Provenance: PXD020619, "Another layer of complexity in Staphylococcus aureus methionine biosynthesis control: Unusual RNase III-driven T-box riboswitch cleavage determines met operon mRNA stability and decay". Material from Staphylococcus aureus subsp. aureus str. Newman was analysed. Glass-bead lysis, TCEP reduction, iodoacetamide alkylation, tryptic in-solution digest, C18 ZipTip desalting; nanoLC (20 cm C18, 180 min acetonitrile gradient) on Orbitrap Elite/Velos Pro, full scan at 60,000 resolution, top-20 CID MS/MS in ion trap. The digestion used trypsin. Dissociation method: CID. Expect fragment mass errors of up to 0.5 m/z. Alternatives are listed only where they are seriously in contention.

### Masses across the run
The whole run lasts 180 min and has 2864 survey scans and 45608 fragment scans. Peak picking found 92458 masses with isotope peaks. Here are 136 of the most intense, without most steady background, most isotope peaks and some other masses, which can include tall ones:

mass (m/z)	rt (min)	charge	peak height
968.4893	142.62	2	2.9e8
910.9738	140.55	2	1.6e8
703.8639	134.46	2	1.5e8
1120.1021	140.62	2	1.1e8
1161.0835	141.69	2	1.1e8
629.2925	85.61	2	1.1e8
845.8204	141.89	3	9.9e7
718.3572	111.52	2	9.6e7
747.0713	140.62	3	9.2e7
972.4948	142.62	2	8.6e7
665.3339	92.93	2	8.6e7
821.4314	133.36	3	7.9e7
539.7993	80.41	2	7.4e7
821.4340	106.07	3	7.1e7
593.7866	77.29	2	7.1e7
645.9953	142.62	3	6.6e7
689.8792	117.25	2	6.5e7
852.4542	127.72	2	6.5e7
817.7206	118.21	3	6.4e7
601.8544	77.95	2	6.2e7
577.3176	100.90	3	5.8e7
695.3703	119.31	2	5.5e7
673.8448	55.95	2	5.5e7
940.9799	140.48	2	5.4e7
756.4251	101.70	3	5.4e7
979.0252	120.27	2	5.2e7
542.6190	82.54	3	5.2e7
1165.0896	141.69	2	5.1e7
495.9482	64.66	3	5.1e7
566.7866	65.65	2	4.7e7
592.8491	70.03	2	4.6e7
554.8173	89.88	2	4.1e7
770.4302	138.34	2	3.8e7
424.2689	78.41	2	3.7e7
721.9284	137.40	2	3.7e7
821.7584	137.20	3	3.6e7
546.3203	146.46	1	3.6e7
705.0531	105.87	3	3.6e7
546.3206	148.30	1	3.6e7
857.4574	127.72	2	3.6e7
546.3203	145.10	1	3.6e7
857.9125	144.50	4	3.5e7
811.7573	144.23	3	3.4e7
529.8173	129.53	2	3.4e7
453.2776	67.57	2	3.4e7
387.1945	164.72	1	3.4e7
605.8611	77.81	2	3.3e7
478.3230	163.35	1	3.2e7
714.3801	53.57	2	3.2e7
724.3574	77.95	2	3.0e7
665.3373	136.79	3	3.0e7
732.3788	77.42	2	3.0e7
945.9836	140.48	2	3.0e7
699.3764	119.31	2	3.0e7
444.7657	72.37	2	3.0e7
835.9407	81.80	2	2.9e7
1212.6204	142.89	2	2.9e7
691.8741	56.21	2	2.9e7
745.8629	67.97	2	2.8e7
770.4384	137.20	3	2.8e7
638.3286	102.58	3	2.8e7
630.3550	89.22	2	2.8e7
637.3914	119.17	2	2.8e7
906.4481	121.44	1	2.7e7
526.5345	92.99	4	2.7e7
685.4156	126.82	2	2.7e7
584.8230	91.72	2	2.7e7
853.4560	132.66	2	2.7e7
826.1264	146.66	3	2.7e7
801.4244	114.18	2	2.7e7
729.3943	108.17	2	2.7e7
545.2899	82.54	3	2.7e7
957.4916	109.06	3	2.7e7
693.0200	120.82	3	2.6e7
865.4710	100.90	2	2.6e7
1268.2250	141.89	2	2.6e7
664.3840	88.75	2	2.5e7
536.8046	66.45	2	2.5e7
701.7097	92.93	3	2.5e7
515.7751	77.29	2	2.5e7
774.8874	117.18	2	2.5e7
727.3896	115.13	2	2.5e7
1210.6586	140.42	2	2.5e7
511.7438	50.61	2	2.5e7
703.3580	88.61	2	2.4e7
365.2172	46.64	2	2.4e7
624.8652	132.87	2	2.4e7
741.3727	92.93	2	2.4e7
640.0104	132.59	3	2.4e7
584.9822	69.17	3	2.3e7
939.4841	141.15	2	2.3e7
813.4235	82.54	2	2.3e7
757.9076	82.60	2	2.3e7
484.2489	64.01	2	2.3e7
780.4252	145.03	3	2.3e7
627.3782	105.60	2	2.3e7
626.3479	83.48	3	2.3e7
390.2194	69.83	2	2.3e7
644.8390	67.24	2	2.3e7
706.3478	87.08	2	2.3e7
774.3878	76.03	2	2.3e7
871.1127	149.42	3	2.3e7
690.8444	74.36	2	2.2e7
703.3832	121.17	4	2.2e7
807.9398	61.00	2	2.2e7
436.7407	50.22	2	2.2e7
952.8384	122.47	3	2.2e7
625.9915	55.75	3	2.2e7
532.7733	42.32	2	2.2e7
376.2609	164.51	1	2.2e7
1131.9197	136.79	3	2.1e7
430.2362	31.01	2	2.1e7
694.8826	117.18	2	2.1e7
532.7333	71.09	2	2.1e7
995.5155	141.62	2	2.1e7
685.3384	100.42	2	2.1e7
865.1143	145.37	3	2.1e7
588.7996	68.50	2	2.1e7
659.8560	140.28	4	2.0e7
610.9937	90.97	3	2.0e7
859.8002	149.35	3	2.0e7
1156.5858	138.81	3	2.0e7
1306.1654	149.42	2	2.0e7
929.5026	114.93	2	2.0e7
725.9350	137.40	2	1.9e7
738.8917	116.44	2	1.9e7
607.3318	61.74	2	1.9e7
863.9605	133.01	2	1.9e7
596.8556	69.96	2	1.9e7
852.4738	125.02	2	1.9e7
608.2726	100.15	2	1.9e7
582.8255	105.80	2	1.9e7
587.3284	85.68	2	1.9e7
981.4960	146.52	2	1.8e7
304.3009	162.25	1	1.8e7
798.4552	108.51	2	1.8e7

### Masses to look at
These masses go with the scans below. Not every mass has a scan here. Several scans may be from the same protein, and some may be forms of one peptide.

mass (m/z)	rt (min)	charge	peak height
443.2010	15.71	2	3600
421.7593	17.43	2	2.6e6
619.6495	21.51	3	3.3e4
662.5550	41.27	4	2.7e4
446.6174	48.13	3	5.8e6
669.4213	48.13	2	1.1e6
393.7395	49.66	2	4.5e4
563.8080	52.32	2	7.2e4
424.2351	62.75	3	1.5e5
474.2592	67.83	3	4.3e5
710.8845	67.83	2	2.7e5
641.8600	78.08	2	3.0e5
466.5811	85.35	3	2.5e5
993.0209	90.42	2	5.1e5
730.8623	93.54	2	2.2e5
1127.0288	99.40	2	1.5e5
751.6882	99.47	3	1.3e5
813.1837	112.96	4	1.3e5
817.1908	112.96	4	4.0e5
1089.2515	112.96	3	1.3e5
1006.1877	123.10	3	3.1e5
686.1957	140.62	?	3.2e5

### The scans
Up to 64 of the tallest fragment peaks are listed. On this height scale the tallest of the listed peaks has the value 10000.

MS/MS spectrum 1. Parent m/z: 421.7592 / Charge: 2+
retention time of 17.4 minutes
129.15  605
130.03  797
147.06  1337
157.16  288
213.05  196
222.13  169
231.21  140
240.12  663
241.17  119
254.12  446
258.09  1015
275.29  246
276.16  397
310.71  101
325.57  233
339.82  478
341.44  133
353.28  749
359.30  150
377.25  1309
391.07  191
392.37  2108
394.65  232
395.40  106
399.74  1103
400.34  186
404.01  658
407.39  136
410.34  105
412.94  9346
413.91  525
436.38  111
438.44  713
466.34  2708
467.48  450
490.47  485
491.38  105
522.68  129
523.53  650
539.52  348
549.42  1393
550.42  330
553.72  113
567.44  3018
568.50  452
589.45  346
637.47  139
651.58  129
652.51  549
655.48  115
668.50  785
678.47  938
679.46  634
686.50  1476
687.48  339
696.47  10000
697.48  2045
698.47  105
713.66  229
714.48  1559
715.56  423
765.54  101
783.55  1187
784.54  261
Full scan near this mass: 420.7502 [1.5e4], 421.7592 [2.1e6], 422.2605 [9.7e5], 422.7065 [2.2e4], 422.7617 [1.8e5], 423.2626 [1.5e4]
Peak assignments: 147.06 = y1 +K, 276.16 = y2 +E, 377.25 = y3 +T, 490.47 = y4 +I, 589.45 = y5 +V, 686.50 = y6 +P, 254.12 = b2 +RP, 353.28 = b3 +V, 466.34 = b4 +I, 567.44 = b5 +T, 696.47 = b6 +E, 130.03 = y1-NH3, 258.09 = y2-H2O, 549.42 = b5-H2O, 678.47 = b6-H2O, 412.94 = precursor-H2O^2, 467.48 = b4 isotope, 491.38 = y4 isotope, 568.50 = b5 isotope, 687.48 = y6 isotope, 697.48 = b6 isotope
Proposed peptides:
1. RPVITEK (prob. 0.99)

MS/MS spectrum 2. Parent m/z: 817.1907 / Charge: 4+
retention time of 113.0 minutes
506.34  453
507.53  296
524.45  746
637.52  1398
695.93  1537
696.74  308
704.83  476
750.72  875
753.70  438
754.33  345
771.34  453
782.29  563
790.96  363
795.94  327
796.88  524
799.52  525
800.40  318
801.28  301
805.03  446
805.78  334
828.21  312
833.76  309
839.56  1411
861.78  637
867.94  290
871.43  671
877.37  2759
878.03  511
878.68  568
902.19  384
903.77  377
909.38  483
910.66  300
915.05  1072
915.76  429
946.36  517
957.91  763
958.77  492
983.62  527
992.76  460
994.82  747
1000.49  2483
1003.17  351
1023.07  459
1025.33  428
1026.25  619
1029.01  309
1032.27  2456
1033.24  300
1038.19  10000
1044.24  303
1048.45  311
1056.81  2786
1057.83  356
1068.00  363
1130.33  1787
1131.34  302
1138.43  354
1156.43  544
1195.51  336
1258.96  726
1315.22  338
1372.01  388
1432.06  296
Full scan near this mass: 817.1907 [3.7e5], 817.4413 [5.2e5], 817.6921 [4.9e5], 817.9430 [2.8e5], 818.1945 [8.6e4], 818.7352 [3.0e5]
Peak assignments: 524.45 = y4, 637.52 = y5 +L, 750.72 = y6 +L, 878.68 = y7 +Q, 992.76 = b19^2, 1056.81 = b20^2 +Q, 1130.33 = b21^2 +F, 1258.96 = b23^2 +EQ, 1315.22 = b24^2 +L, 1372.01 = b25^2 +L, 915.05 = b25^3, 1038.19 = b28^3 +QQI, 877.37 = b24^3 or b8-H2O, 1000.49 = b27^3 or y27-H2O^3
Proposed peptides:
1. LK(+8.01)TGQETEINAPGPHITSTQFEQLLQQIK(+8.01) (prob. 0.99)

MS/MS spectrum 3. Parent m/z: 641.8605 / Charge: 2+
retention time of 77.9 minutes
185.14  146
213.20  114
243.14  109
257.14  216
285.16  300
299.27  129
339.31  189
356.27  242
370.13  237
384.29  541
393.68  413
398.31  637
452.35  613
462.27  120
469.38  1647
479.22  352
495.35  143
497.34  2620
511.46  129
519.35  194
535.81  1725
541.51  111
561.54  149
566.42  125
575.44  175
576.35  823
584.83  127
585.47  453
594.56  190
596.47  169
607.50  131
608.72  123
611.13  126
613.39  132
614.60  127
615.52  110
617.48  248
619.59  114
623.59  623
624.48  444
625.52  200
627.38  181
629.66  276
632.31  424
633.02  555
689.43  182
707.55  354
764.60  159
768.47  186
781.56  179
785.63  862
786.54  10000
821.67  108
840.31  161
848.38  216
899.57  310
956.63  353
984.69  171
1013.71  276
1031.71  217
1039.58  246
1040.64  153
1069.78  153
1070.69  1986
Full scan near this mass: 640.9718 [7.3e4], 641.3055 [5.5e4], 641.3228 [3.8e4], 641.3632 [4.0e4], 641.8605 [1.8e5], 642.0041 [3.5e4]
Peak assignments: 576.35 = y6, 786.54 = y8 +PI, 899.57 = y9 +L, 1070.69 = y12 +GGG, 535.81 = y12^2, 585.47 = y13^2 +V, 384.29 = b5, 497.34 = b6 +L, 707.55 = b8 +PI, 356.27 = a5, 469.38 = a6, 633.02 = precursor-H2O^2
Proposed peptides:
1. IVGGGLPIGGYGGR(+10.01) (prob. 0.99)

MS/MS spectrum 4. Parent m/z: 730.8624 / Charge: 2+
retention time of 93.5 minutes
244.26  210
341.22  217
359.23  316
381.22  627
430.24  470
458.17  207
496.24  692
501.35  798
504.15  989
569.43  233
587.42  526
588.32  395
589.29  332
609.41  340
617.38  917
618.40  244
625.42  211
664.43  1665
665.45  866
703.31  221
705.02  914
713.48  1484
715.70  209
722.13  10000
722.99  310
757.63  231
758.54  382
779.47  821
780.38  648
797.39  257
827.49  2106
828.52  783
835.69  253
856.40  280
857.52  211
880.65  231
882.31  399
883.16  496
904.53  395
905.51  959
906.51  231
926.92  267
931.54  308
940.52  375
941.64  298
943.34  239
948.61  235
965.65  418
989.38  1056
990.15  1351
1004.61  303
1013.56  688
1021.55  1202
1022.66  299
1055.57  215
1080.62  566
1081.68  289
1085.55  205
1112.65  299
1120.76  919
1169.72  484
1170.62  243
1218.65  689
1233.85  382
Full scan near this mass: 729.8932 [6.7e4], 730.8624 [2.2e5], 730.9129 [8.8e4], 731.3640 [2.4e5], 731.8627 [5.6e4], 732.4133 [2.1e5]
Peak assignments: 359.23 = y3 +LAR, 430.24 = y4 +A, 501.35 = y5 +A, 664.43 = y6 +Y, 827.49 = y7 +Y, 940.52 = y8 +L, 1055.57 = y9 +D, 1169.72 = y10 +N, 797.39 = b6, 341.22 = y3-H2O, 504.15 = b4-NH3, 617.38 = b5-NH3, 779.47 = b6-H2O, 943.34 = b7-NH3, 1013.56 = b8-H2O, 1085.55 = b9-NH3, 722.13 = precursor-H2O^2, 618.40 = b5-NH3 isotope, 665.45 = y6 isotope, 828.52 = y7 isotope, 1170.62 = y10 isotope
Proposed peptides:
1. QYNDLYYAALAR (prob. 0.99)

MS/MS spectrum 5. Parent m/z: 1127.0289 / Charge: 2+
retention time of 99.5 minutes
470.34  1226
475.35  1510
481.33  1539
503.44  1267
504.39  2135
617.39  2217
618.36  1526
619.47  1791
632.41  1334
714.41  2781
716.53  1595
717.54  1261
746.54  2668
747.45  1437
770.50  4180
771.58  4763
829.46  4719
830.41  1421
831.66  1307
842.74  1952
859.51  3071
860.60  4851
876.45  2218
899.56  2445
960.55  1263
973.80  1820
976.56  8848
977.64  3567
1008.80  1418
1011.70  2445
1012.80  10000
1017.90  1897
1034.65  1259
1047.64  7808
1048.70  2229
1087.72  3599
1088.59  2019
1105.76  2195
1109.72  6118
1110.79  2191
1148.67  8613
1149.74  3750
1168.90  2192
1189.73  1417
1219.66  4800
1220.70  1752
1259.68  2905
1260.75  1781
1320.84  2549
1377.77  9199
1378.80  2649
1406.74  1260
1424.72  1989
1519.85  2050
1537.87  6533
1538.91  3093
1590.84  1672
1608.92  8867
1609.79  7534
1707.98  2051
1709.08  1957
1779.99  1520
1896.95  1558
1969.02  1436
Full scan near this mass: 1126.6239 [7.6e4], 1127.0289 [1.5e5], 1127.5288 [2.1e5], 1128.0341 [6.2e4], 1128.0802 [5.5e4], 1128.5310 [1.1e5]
Peak assignments: 470.34 = y4, 714.41 = y6 +ED, 829.46 = y7 +D, 976.56 = y8 +F, 1047.64 = y9 +A, 1148.67 = y10 +T, 1219.66 = y11 +A, 1320.84 = y12 +T, 1377.77 = y13 +G, 1537.87 = y14 +C(+57.02), 1608.92 = y15 +A, 1707.98 = y16 +V, 475.35 = b4, 716.53 = b7 +AVA, 876.45 = b8 +C(+57.02), 1034.65 = b10 +GT, 1105.76 = b11 +A, 1424.72 = b14 +TAF, 1896.95 = b18, 1519.85 = y14-H2O, 1590.84 = y15-H2O, 859.51 = b8-NH3, 1189.73 = b12-NH3, 1259.68 = b13-H2O, 1406.74 = b14-H2O, 617.39 = a6, 830.41 = y7 isotope, 977.64 = y8 isotope, 1048.70 = y9 isotope, 1149.74 = y10 isotope, 1220.70 = y11 isotope, 1260.75 = b13-H2O isotope, 1378.80 = y13 isotope, 1538.91 = y14 isotope, 1609.79 = y15 isotope, 1709.08 = y16 isotope
Proposed peptides:
1. AFQQAVAC(+57.02)GTATAFDEDLATR(+10.01) (prob. 0.99)

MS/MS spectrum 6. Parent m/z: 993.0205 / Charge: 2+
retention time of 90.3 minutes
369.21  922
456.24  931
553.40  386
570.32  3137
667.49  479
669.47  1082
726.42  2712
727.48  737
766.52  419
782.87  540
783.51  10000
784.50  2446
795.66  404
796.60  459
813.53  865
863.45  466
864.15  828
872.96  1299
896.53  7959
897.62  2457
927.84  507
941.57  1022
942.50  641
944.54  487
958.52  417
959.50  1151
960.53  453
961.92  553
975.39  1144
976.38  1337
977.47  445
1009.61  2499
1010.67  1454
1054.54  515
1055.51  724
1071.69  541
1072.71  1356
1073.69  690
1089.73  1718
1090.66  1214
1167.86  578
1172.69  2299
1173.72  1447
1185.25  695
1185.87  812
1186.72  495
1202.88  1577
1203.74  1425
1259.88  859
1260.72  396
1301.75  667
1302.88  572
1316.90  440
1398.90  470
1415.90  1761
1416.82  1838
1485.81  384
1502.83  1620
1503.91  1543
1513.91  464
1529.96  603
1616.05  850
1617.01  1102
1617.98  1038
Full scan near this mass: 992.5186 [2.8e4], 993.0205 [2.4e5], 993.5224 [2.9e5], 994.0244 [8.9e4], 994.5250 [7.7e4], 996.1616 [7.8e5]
Peak assignments: 369.21 = y3 +PSR(+10.01), 456.24 = y4 +S, 570.32 = y5 +N, 669.47 = y6 +V, 726.42 = y7 +G, 783.51 = y8 +G, 896.53 = y9 +L, 1009.61 = y10 +I, 1172.69 = y11 +Y, 1301.75 = y12 +E, 1502.83 = y14 +SN, 1616.05 = y15 +L, 813.53 = b7, 1089.73 = b9 +YI, 1259.88 = b11 +LG, 1316.90 = b12 +G, 1529.96 = b14 +VN, 1617.01 = b15 +S, 766.52 = y8-NH3, 1485.81 = y14-NH3, 667.49 = b6-NH3, 796.60 = b7-NH3, 958.52 = b8-H2O, 959.50 = b8-NH3, 1071.69 = b9-H2O, 1415.90 = b13 or y13, 727.48 = y7 isotope, 784.50 = y8 isotope, 897.62 = y9 isotope, 960.53 = b8-NH3 isotope, 1010.67 = y10 isotope, 1090.66 = b9 isotope, 1173.72 = y11 isotope, 1260.72 = b11 isotope, 1302.88 = y12 isotope, 1503.91 = y14 isotope, 1617.98 = b15 isotope
Proposed peptides:
1. LQQLSNEYILGGVNSPSR(+10.01) (prob. 0.99)

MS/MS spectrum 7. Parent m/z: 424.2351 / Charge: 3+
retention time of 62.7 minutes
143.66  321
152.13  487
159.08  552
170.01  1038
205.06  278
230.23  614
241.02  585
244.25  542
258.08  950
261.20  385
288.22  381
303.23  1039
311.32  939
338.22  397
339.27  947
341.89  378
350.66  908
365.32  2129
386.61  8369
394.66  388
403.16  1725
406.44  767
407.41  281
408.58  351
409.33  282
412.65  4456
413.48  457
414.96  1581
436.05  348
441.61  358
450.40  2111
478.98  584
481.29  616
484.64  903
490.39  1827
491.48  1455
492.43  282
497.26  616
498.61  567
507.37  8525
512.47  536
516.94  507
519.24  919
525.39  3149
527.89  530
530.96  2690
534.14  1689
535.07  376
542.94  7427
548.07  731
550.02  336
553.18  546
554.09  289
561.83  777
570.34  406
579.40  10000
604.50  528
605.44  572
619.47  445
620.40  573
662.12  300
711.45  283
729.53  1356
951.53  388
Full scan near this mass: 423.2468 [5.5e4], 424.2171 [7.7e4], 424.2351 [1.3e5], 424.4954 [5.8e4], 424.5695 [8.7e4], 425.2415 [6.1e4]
Peak assignments: 303.23 = y2 +KR, 519.24 = y4 +TD, 729.53 = y6 +PL, 365.32 = y6^2, 450.40 = y8^2 +GL, 507.37 = y9^2 +N, 542.94 = y10^2 +A, 258.08 = b2 +WA, 484.64 = b9^2, 311.32 = b6-H2O^2, 534.14 = y10-H2O^2 or y10-NH3^2
Proposed peptides:
1. WANGLPLTDKR (prob. 0.99)

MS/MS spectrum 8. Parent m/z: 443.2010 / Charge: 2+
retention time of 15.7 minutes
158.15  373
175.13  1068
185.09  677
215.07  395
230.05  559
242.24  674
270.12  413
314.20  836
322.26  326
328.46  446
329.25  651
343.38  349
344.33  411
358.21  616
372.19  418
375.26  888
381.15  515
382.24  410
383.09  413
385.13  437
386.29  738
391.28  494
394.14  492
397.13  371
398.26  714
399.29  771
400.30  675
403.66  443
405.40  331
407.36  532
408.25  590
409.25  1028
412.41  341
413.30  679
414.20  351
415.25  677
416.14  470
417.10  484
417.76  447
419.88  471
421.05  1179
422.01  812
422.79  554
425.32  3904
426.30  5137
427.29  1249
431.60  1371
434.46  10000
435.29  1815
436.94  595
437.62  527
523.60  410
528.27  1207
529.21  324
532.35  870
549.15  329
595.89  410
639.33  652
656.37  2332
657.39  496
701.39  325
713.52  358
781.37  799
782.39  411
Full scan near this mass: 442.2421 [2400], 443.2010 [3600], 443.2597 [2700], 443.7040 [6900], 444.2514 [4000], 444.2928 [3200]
Peak assignments: 185.09 = y1 +R(+10.01), 314.20 = y2 +E, 413.30 = y3 +V, 528.27 = y4 +D, 656.37 = y5 +Q, 230.05 = b2 +ND, 358.21 = b3 +Q, 701.39 = b6 +DVE, 639.33 = y5-NH3, 434.46 = precursor-H2O^2, 529.21 = y4 isotope, 657.39 = y5 isotope
Proposed peptides:
1. NDQDVER(+10.01) (prob. 0.99)

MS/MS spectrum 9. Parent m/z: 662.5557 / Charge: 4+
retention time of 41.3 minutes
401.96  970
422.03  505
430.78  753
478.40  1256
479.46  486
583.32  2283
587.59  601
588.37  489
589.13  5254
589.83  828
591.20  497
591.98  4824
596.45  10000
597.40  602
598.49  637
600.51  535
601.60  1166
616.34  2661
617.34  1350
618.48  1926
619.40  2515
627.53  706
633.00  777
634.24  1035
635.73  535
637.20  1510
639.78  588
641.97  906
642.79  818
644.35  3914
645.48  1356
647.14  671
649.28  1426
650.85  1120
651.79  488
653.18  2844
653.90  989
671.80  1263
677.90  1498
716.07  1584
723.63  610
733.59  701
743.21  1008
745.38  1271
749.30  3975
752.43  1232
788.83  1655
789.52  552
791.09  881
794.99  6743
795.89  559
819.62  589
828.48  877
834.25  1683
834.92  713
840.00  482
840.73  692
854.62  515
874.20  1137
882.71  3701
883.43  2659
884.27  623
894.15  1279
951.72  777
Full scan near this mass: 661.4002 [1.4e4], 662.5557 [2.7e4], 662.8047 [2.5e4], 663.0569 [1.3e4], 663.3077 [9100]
Peak assignments: 601.60 = y10^2, 733.59 = y12^2 +TY, 791.09 = y13^2 +D, 589.13 = y15^3 +PS, 749.30 = y19^3, 794.99 = y20^3 +H, 616.34 = b5, 641.97 = b11^2, 894.15 = b15^2, 596.45 = b15^3, 745.38 = b6 or y6, 834.25 = b21^3 or y14^2, 882.71 = y15^2 or b7
Proposed peptides:
1. TYHVDEHPSDTYPEDDKNIKDK as its M+1 isotope (prob. 0.99)

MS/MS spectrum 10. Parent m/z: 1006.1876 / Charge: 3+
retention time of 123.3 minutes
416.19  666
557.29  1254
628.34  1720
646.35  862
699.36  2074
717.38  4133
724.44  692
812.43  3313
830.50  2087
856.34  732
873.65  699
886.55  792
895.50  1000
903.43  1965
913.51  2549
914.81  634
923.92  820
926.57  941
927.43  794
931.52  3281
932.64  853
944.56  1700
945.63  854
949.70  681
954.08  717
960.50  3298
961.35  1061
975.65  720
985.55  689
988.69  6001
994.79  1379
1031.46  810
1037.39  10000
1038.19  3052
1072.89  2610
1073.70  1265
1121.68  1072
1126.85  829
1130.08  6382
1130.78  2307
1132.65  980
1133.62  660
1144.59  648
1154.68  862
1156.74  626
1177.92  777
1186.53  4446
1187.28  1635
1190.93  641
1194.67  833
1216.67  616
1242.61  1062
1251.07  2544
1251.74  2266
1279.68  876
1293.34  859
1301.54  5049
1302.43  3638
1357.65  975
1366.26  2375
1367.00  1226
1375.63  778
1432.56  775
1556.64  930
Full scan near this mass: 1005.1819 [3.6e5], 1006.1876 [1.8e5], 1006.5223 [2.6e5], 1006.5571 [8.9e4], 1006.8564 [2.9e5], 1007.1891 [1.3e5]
Peak assignments: 1154.68 = y9, 960.50 = y16^2, 988.69 = y17^2 +G, 1037.39 = y18^2 +P, 1072.89 = y19^2 +A, 1130.08 = y20^2 +N, 1186.53 = y21^2 +I, 1251.07 = y22^2 +E, 1301.54 = y23^2 +T, 416.19 = b4, 646.35 = b6 +TE, 944.56 = b9 +INA, 1190.93 = b22^2, 1375.63 = b25^2 +LQQ, 628.34 = b6-H2O, 856.34 = b8-NH3, 945.63 = b9 isotope
Proposed peptides:
1. TGQETEINAPGPHITSTQFEQLLQQIK(+8.01) (prob. 0.90)

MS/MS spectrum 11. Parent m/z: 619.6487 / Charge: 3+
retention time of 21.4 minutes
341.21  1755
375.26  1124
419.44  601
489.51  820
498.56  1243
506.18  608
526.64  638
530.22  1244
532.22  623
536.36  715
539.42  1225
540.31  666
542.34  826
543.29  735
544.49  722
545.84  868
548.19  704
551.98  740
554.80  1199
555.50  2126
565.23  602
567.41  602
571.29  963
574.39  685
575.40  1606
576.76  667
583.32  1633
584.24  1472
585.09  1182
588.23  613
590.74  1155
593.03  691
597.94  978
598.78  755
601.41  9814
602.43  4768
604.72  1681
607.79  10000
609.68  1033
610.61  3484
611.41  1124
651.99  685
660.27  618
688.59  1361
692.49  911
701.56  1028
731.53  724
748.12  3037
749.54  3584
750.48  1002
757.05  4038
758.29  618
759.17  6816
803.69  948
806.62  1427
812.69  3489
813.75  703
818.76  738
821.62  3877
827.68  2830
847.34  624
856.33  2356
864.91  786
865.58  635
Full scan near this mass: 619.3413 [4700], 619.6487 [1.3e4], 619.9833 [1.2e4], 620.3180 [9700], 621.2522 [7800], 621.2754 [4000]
Peak assignments: nothing assigned
Proposed peptides: no peptide assigned

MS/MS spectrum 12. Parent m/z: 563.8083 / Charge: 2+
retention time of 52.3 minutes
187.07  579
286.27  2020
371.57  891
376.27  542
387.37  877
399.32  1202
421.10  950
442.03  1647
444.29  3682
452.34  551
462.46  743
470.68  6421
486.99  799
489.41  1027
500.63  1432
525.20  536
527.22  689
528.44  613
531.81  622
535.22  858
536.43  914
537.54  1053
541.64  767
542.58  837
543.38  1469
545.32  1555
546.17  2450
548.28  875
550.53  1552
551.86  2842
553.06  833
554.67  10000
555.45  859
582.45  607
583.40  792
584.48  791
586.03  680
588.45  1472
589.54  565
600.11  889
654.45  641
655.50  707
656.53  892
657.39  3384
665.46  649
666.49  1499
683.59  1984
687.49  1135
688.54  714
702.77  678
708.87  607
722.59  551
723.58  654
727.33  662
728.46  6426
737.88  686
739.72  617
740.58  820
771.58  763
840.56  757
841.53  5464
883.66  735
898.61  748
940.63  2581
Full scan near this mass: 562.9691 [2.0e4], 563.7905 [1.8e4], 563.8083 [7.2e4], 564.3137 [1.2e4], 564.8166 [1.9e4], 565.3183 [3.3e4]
Peak assignments: 387.37 = y3 +DSR(+10.01), 444.29 = y4 +G, 543.38 = y5 +V, 657.39 = y6 +N, 728.46 = y7 +A, 841.53 = y8 +I, 940.63 = y9 +V, 470.68 = y9^2, 187.07 = b2 +SV, 286.27 = b3 +V, 399.32 = b4 +I, 683.59 = b7 +ANV, 740.58 = b8 +G, 452.34 = b5-H2O, 665.46 = b7-H2O, 666.49 = b7-NH3, 722.59 = b8-H2O, 723.58 = b8-NH3, 655.50 = a7, 554.67 = precursor-H2O^2
Proposed peptides:
1. SVVIANVGDSR(+10.01) (prob. 0.99)

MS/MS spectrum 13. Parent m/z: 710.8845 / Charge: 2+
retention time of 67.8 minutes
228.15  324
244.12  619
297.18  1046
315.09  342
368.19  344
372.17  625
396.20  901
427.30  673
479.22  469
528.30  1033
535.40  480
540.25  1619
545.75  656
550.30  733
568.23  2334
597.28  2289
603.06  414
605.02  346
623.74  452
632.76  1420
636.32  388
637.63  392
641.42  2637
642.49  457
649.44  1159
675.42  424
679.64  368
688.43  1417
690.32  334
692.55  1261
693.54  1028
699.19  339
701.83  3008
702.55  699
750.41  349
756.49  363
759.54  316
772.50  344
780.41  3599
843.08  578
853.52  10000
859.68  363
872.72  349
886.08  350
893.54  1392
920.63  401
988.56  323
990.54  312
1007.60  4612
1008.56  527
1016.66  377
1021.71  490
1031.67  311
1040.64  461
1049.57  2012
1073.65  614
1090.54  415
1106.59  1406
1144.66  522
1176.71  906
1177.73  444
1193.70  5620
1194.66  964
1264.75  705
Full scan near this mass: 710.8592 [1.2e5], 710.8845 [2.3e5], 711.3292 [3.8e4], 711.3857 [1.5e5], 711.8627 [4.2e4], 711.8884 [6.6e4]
Peak assignments: 244.12 = y2 +PK, 372.17 = y3 +K, 535.40 = y4 +Y, 649.44 = y5 +N, 780.41 = y6 +M, 893.54 = y7 +I, 1007.60 = y8 +N, 1106.59 = y9 +V, 1193.70 = y10 +S, 597.28 = y10^2, 1264.75 = y11 +A, 632.76 = y11^2, 228.15 = b2 +(+57.02)-VA, 315.09 = b3 +S, 528.30 = b5 +VN, 641.42 = b6 +I, 772.50 = b7 +M, 1049.57 = b9 +NY, 990.54 = y8-NH3, 1176.71 = y10-NH3, 297.18 = b3-H2O, 396.20 = b4-H2O, 1031.67 = b9-H2O, 701.83 = precursor-H2O^2, 642.49 = b6 isotope, 1008.56 = y8 isotope, 1194.66 = y10 isotope
Proposed peptides:
1. (+57.02)-VASVNIMNYKPK (prob. 0.85)

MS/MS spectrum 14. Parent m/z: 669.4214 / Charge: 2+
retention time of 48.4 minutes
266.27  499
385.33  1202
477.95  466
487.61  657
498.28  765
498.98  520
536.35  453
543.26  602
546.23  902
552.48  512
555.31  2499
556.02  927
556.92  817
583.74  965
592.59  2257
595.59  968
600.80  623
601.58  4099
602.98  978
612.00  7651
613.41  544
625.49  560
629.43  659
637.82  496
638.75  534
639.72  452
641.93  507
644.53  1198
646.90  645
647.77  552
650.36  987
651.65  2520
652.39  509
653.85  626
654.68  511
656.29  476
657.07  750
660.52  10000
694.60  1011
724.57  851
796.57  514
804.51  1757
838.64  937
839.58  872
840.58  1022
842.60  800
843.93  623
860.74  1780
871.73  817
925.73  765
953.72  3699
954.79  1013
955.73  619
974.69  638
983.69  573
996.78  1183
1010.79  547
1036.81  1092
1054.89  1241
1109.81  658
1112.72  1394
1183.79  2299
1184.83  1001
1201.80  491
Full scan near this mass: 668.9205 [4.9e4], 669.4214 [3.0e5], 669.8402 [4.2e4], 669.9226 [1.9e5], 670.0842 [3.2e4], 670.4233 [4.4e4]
Peak assignments: 385.33 = y3 +TEK(+8.01), 498.28 = y4 +I, 694.60 = y6 +PV, 860.74 = y7 +R(+10.01), 996.78 = y8 +K(+8.01), 498.98 = y8^2, 1109.81 = y9 +L, 612.00 = y10^2 +I, 644.53 = b5, 840.58 = b7 +PV, 953.72 = b8 +I, 1054.89 = b9 +T, 1183.79 = b10 +E, 592.59 = b10^2, 266.27 = y2-H2O, 842.60 = y7-H2O, 602.98 = y10-H2O^2, 724.57 = b6-NH3, 1036.81 = b9-H2O, 925.73 = a8, 660.52 = precursor-H2O^2, 954.79 = b8 isotope, 1184.83 = b10 isotope
Proposed peptides:
1. DILK(+8.01)R(+10.01)PVITEK(+8.01) (prob. 0.99)

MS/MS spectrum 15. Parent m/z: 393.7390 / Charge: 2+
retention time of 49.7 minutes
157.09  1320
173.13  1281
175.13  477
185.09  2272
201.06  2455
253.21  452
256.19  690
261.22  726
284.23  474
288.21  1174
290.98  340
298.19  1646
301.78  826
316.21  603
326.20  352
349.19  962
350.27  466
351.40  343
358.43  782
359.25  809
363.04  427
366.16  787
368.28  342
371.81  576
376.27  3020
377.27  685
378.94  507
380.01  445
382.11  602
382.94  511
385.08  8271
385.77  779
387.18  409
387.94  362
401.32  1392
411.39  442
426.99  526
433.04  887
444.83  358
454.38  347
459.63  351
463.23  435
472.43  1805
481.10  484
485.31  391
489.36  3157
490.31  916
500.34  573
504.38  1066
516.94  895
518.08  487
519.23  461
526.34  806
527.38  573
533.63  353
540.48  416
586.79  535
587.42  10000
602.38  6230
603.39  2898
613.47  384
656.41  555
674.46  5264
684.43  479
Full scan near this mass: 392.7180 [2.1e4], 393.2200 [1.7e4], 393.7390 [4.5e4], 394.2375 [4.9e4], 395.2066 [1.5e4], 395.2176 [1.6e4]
Peak assignments: 261.22 = y2 +NK, 376.27 = y3 +D, 489.36 = y4 +L, 602.38 = y5 +I, 301.78 = y5^2, 185.09 = b2 +AL, 298.19 = b3 +I, 411.39 = b4 +L, 526.34 = b5 +D, 359.25 = y3-NH3, 157.09 = a2, 385.08 = precursor-H2O^2, 377.27 = y3 isotope, 490.31 = y4 isotope, 603.39 = y5 isotope
Proposed peptides:
1. ALILDNK (prob. 0.80)

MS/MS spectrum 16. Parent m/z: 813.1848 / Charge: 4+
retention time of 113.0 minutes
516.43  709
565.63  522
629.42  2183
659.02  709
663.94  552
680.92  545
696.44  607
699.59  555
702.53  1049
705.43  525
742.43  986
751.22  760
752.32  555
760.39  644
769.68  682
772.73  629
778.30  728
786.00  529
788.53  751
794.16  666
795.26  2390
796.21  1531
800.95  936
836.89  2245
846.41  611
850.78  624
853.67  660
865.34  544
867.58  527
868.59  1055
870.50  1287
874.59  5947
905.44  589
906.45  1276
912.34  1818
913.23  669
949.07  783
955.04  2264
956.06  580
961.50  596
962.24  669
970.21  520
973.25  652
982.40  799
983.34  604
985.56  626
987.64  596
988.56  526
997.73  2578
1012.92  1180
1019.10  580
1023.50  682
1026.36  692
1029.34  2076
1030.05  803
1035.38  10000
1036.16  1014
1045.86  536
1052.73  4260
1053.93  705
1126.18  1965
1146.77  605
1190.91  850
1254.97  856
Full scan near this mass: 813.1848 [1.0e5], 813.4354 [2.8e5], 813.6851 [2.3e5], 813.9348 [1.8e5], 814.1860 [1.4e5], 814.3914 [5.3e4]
Peak assignments: 516.43 = y4, 629.42 = y5 +L, 742.43 = y6 +L, 870.50 = y7 +Q, 1146.77 = y9 +FE, 1052.73 = b20^2, 1190.91 = b22^2 +FE, 1254.97 = b23^2 +Q, 836.89 = b23^3, 874.59 = b24^3 +L, 912.34 = b25^3 +L, 955.04 = b26^3 +Q, 1035.38 = b28^3 +QI, 997.73 = b27^3 or y27-H2O^3
Proposed peptides:
1. LKTGQETEINAPGPHITSTQFEQLLQQIK (prob. 0.99)

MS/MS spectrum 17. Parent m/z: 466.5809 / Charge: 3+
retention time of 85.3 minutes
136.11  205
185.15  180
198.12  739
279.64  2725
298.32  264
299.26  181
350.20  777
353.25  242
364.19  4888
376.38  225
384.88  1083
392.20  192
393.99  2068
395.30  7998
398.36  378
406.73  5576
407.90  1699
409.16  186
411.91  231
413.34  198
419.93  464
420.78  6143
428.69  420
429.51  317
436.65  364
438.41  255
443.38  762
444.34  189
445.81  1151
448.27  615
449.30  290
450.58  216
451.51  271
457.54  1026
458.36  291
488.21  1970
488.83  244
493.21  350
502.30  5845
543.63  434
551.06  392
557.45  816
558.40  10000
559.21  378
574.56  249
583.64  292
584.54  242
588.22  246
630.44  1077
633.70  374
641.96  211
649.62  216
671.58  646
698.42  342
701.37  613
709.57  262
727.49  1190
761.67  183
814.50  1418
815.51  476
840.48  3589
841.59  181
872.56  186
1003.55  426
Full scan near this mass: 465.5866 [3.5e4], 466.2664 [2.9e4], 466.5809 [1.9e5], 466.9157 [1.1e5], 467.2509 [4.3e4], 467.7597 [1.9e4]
Peak assignments: 298.32 = y2 +IR(+10.01), 395.30 = y3 +P, 558.40 = y4 +Y, 279.64 = y4^2, 671.58 = y5 +I, 384.88 = y6^2 +P, 630.44 = b5, 727.49 = b6 +P, 364.19 = b6^2, 840.48 = b7 +I, 420.78 = b7^2, 1003.55 = b8 +Y, 502.30 = b8^2, 551.06 = b9^2 +P, 350.20 = b3-H2O, 136.11 = imm. Y, 559.21 = y4 isotope, 841.59 = b7 isotope
Proposed peptides:
1. MVHDFPIYPIR(+10.01) (prob. 0.99)

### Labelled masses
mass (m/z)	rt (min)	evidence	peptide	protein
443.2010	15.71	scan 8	NDQDVER(+10.01)	Esterase-like protein (A0A0H3KA53)
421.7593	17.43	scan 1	RPVITEK	rplW
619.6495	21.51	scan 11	unassigned	-
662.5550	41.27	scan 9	TYHVDEHPSDTYPEDDKNIKDK as its M+1 isotope	Ribonuclease BN (A0A0H3K978)
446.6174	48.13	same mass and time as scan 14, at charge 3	DILK(+8.01)R(+10.01)PVITEK(+8.01)	rplW
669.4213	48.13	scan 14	DILK(+8.01)R(+10.01)PVITEK(+8.01)	rplW
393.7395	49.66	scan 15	ALILDNK (uncertain)	topB, if the peptide is right
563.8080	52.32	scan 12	SVVIANVGDSR(+10.01)	protein-serine/threonine phosphatase (A0A0H3K886)
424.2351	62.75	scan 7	WANGLPLTDKR	Esterase-like protein (A0A0H3KA53)
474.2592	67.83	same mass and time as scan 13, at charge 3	(+57.02)-VASVNIMNYKPK	rplW
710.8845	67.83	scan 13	(+57.02)-VASVNIMNYKPK	rplW
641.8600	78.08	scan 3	IVGGGLPIGGYGGR(+10.01)	hemL2
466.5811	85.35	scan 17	MVHDFPIYPIR(+10.01)	Esterase-like protein (A0A0H3KA53)
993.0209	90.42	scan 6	LQQLSNEYILGGVNSPSR(+10.01)	hemL2
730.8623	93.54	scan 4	QYNDLYYAALAR	topB
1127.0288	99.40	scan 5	AFQQAVAC(+57.02)GTATAFDEDLATR(+10.01)	fruB
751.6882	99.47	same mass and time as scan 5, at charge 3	AFQQAVAC(+57.02)GTATAFDEDLATR(+10.01)	fruB
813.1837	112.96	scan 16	LKTGQETEINAPGPHITSTQFEQLLQQIK	fruB
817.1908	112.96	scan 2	LK(+8.01)TGQETEINAPGPHITSTQFEQLLQQIK(+8.01)	fruB
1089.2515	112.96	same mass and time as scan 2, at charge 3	LK(+8.01)TGQETEINAPGPHITSTQFEQLLQQIK(+8.01)	fruB
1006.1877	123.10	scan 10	TGQETEINAPGPHITSTQFEQLLQQIK(+8.01)	fruB
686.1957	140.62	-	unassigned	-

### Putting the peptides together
- Scans 1, 13 and 14: 3 peptides of Large ribosomal subunit protein uL23 (rplW, A6QJ90). These scans cover residues 5-15 and 50-61 of its 91 residues.
- Scans 2, 5, 10 and 16: 3 peptides of Tagatose-6-phosphate kinase (fruB, A0A0H3KF02). These scans cover residues 93-121 and 268-288 of its 306 residues.
- Scans 3 and 6: 2 peptides of Glutamate-1-semialdehyde 2,1-aminomutase 2 (hemL2, A6QI46). These scans cover residues 9-26 and 269-282 of its 429 residues.
- Scans 7, 8 and 17: 3 peptides of Esterase-like protein (NWMN_2251, A0A0H3KA53). These scans cover residues 25-31, 215-225 and 275-285 of its 306 residues.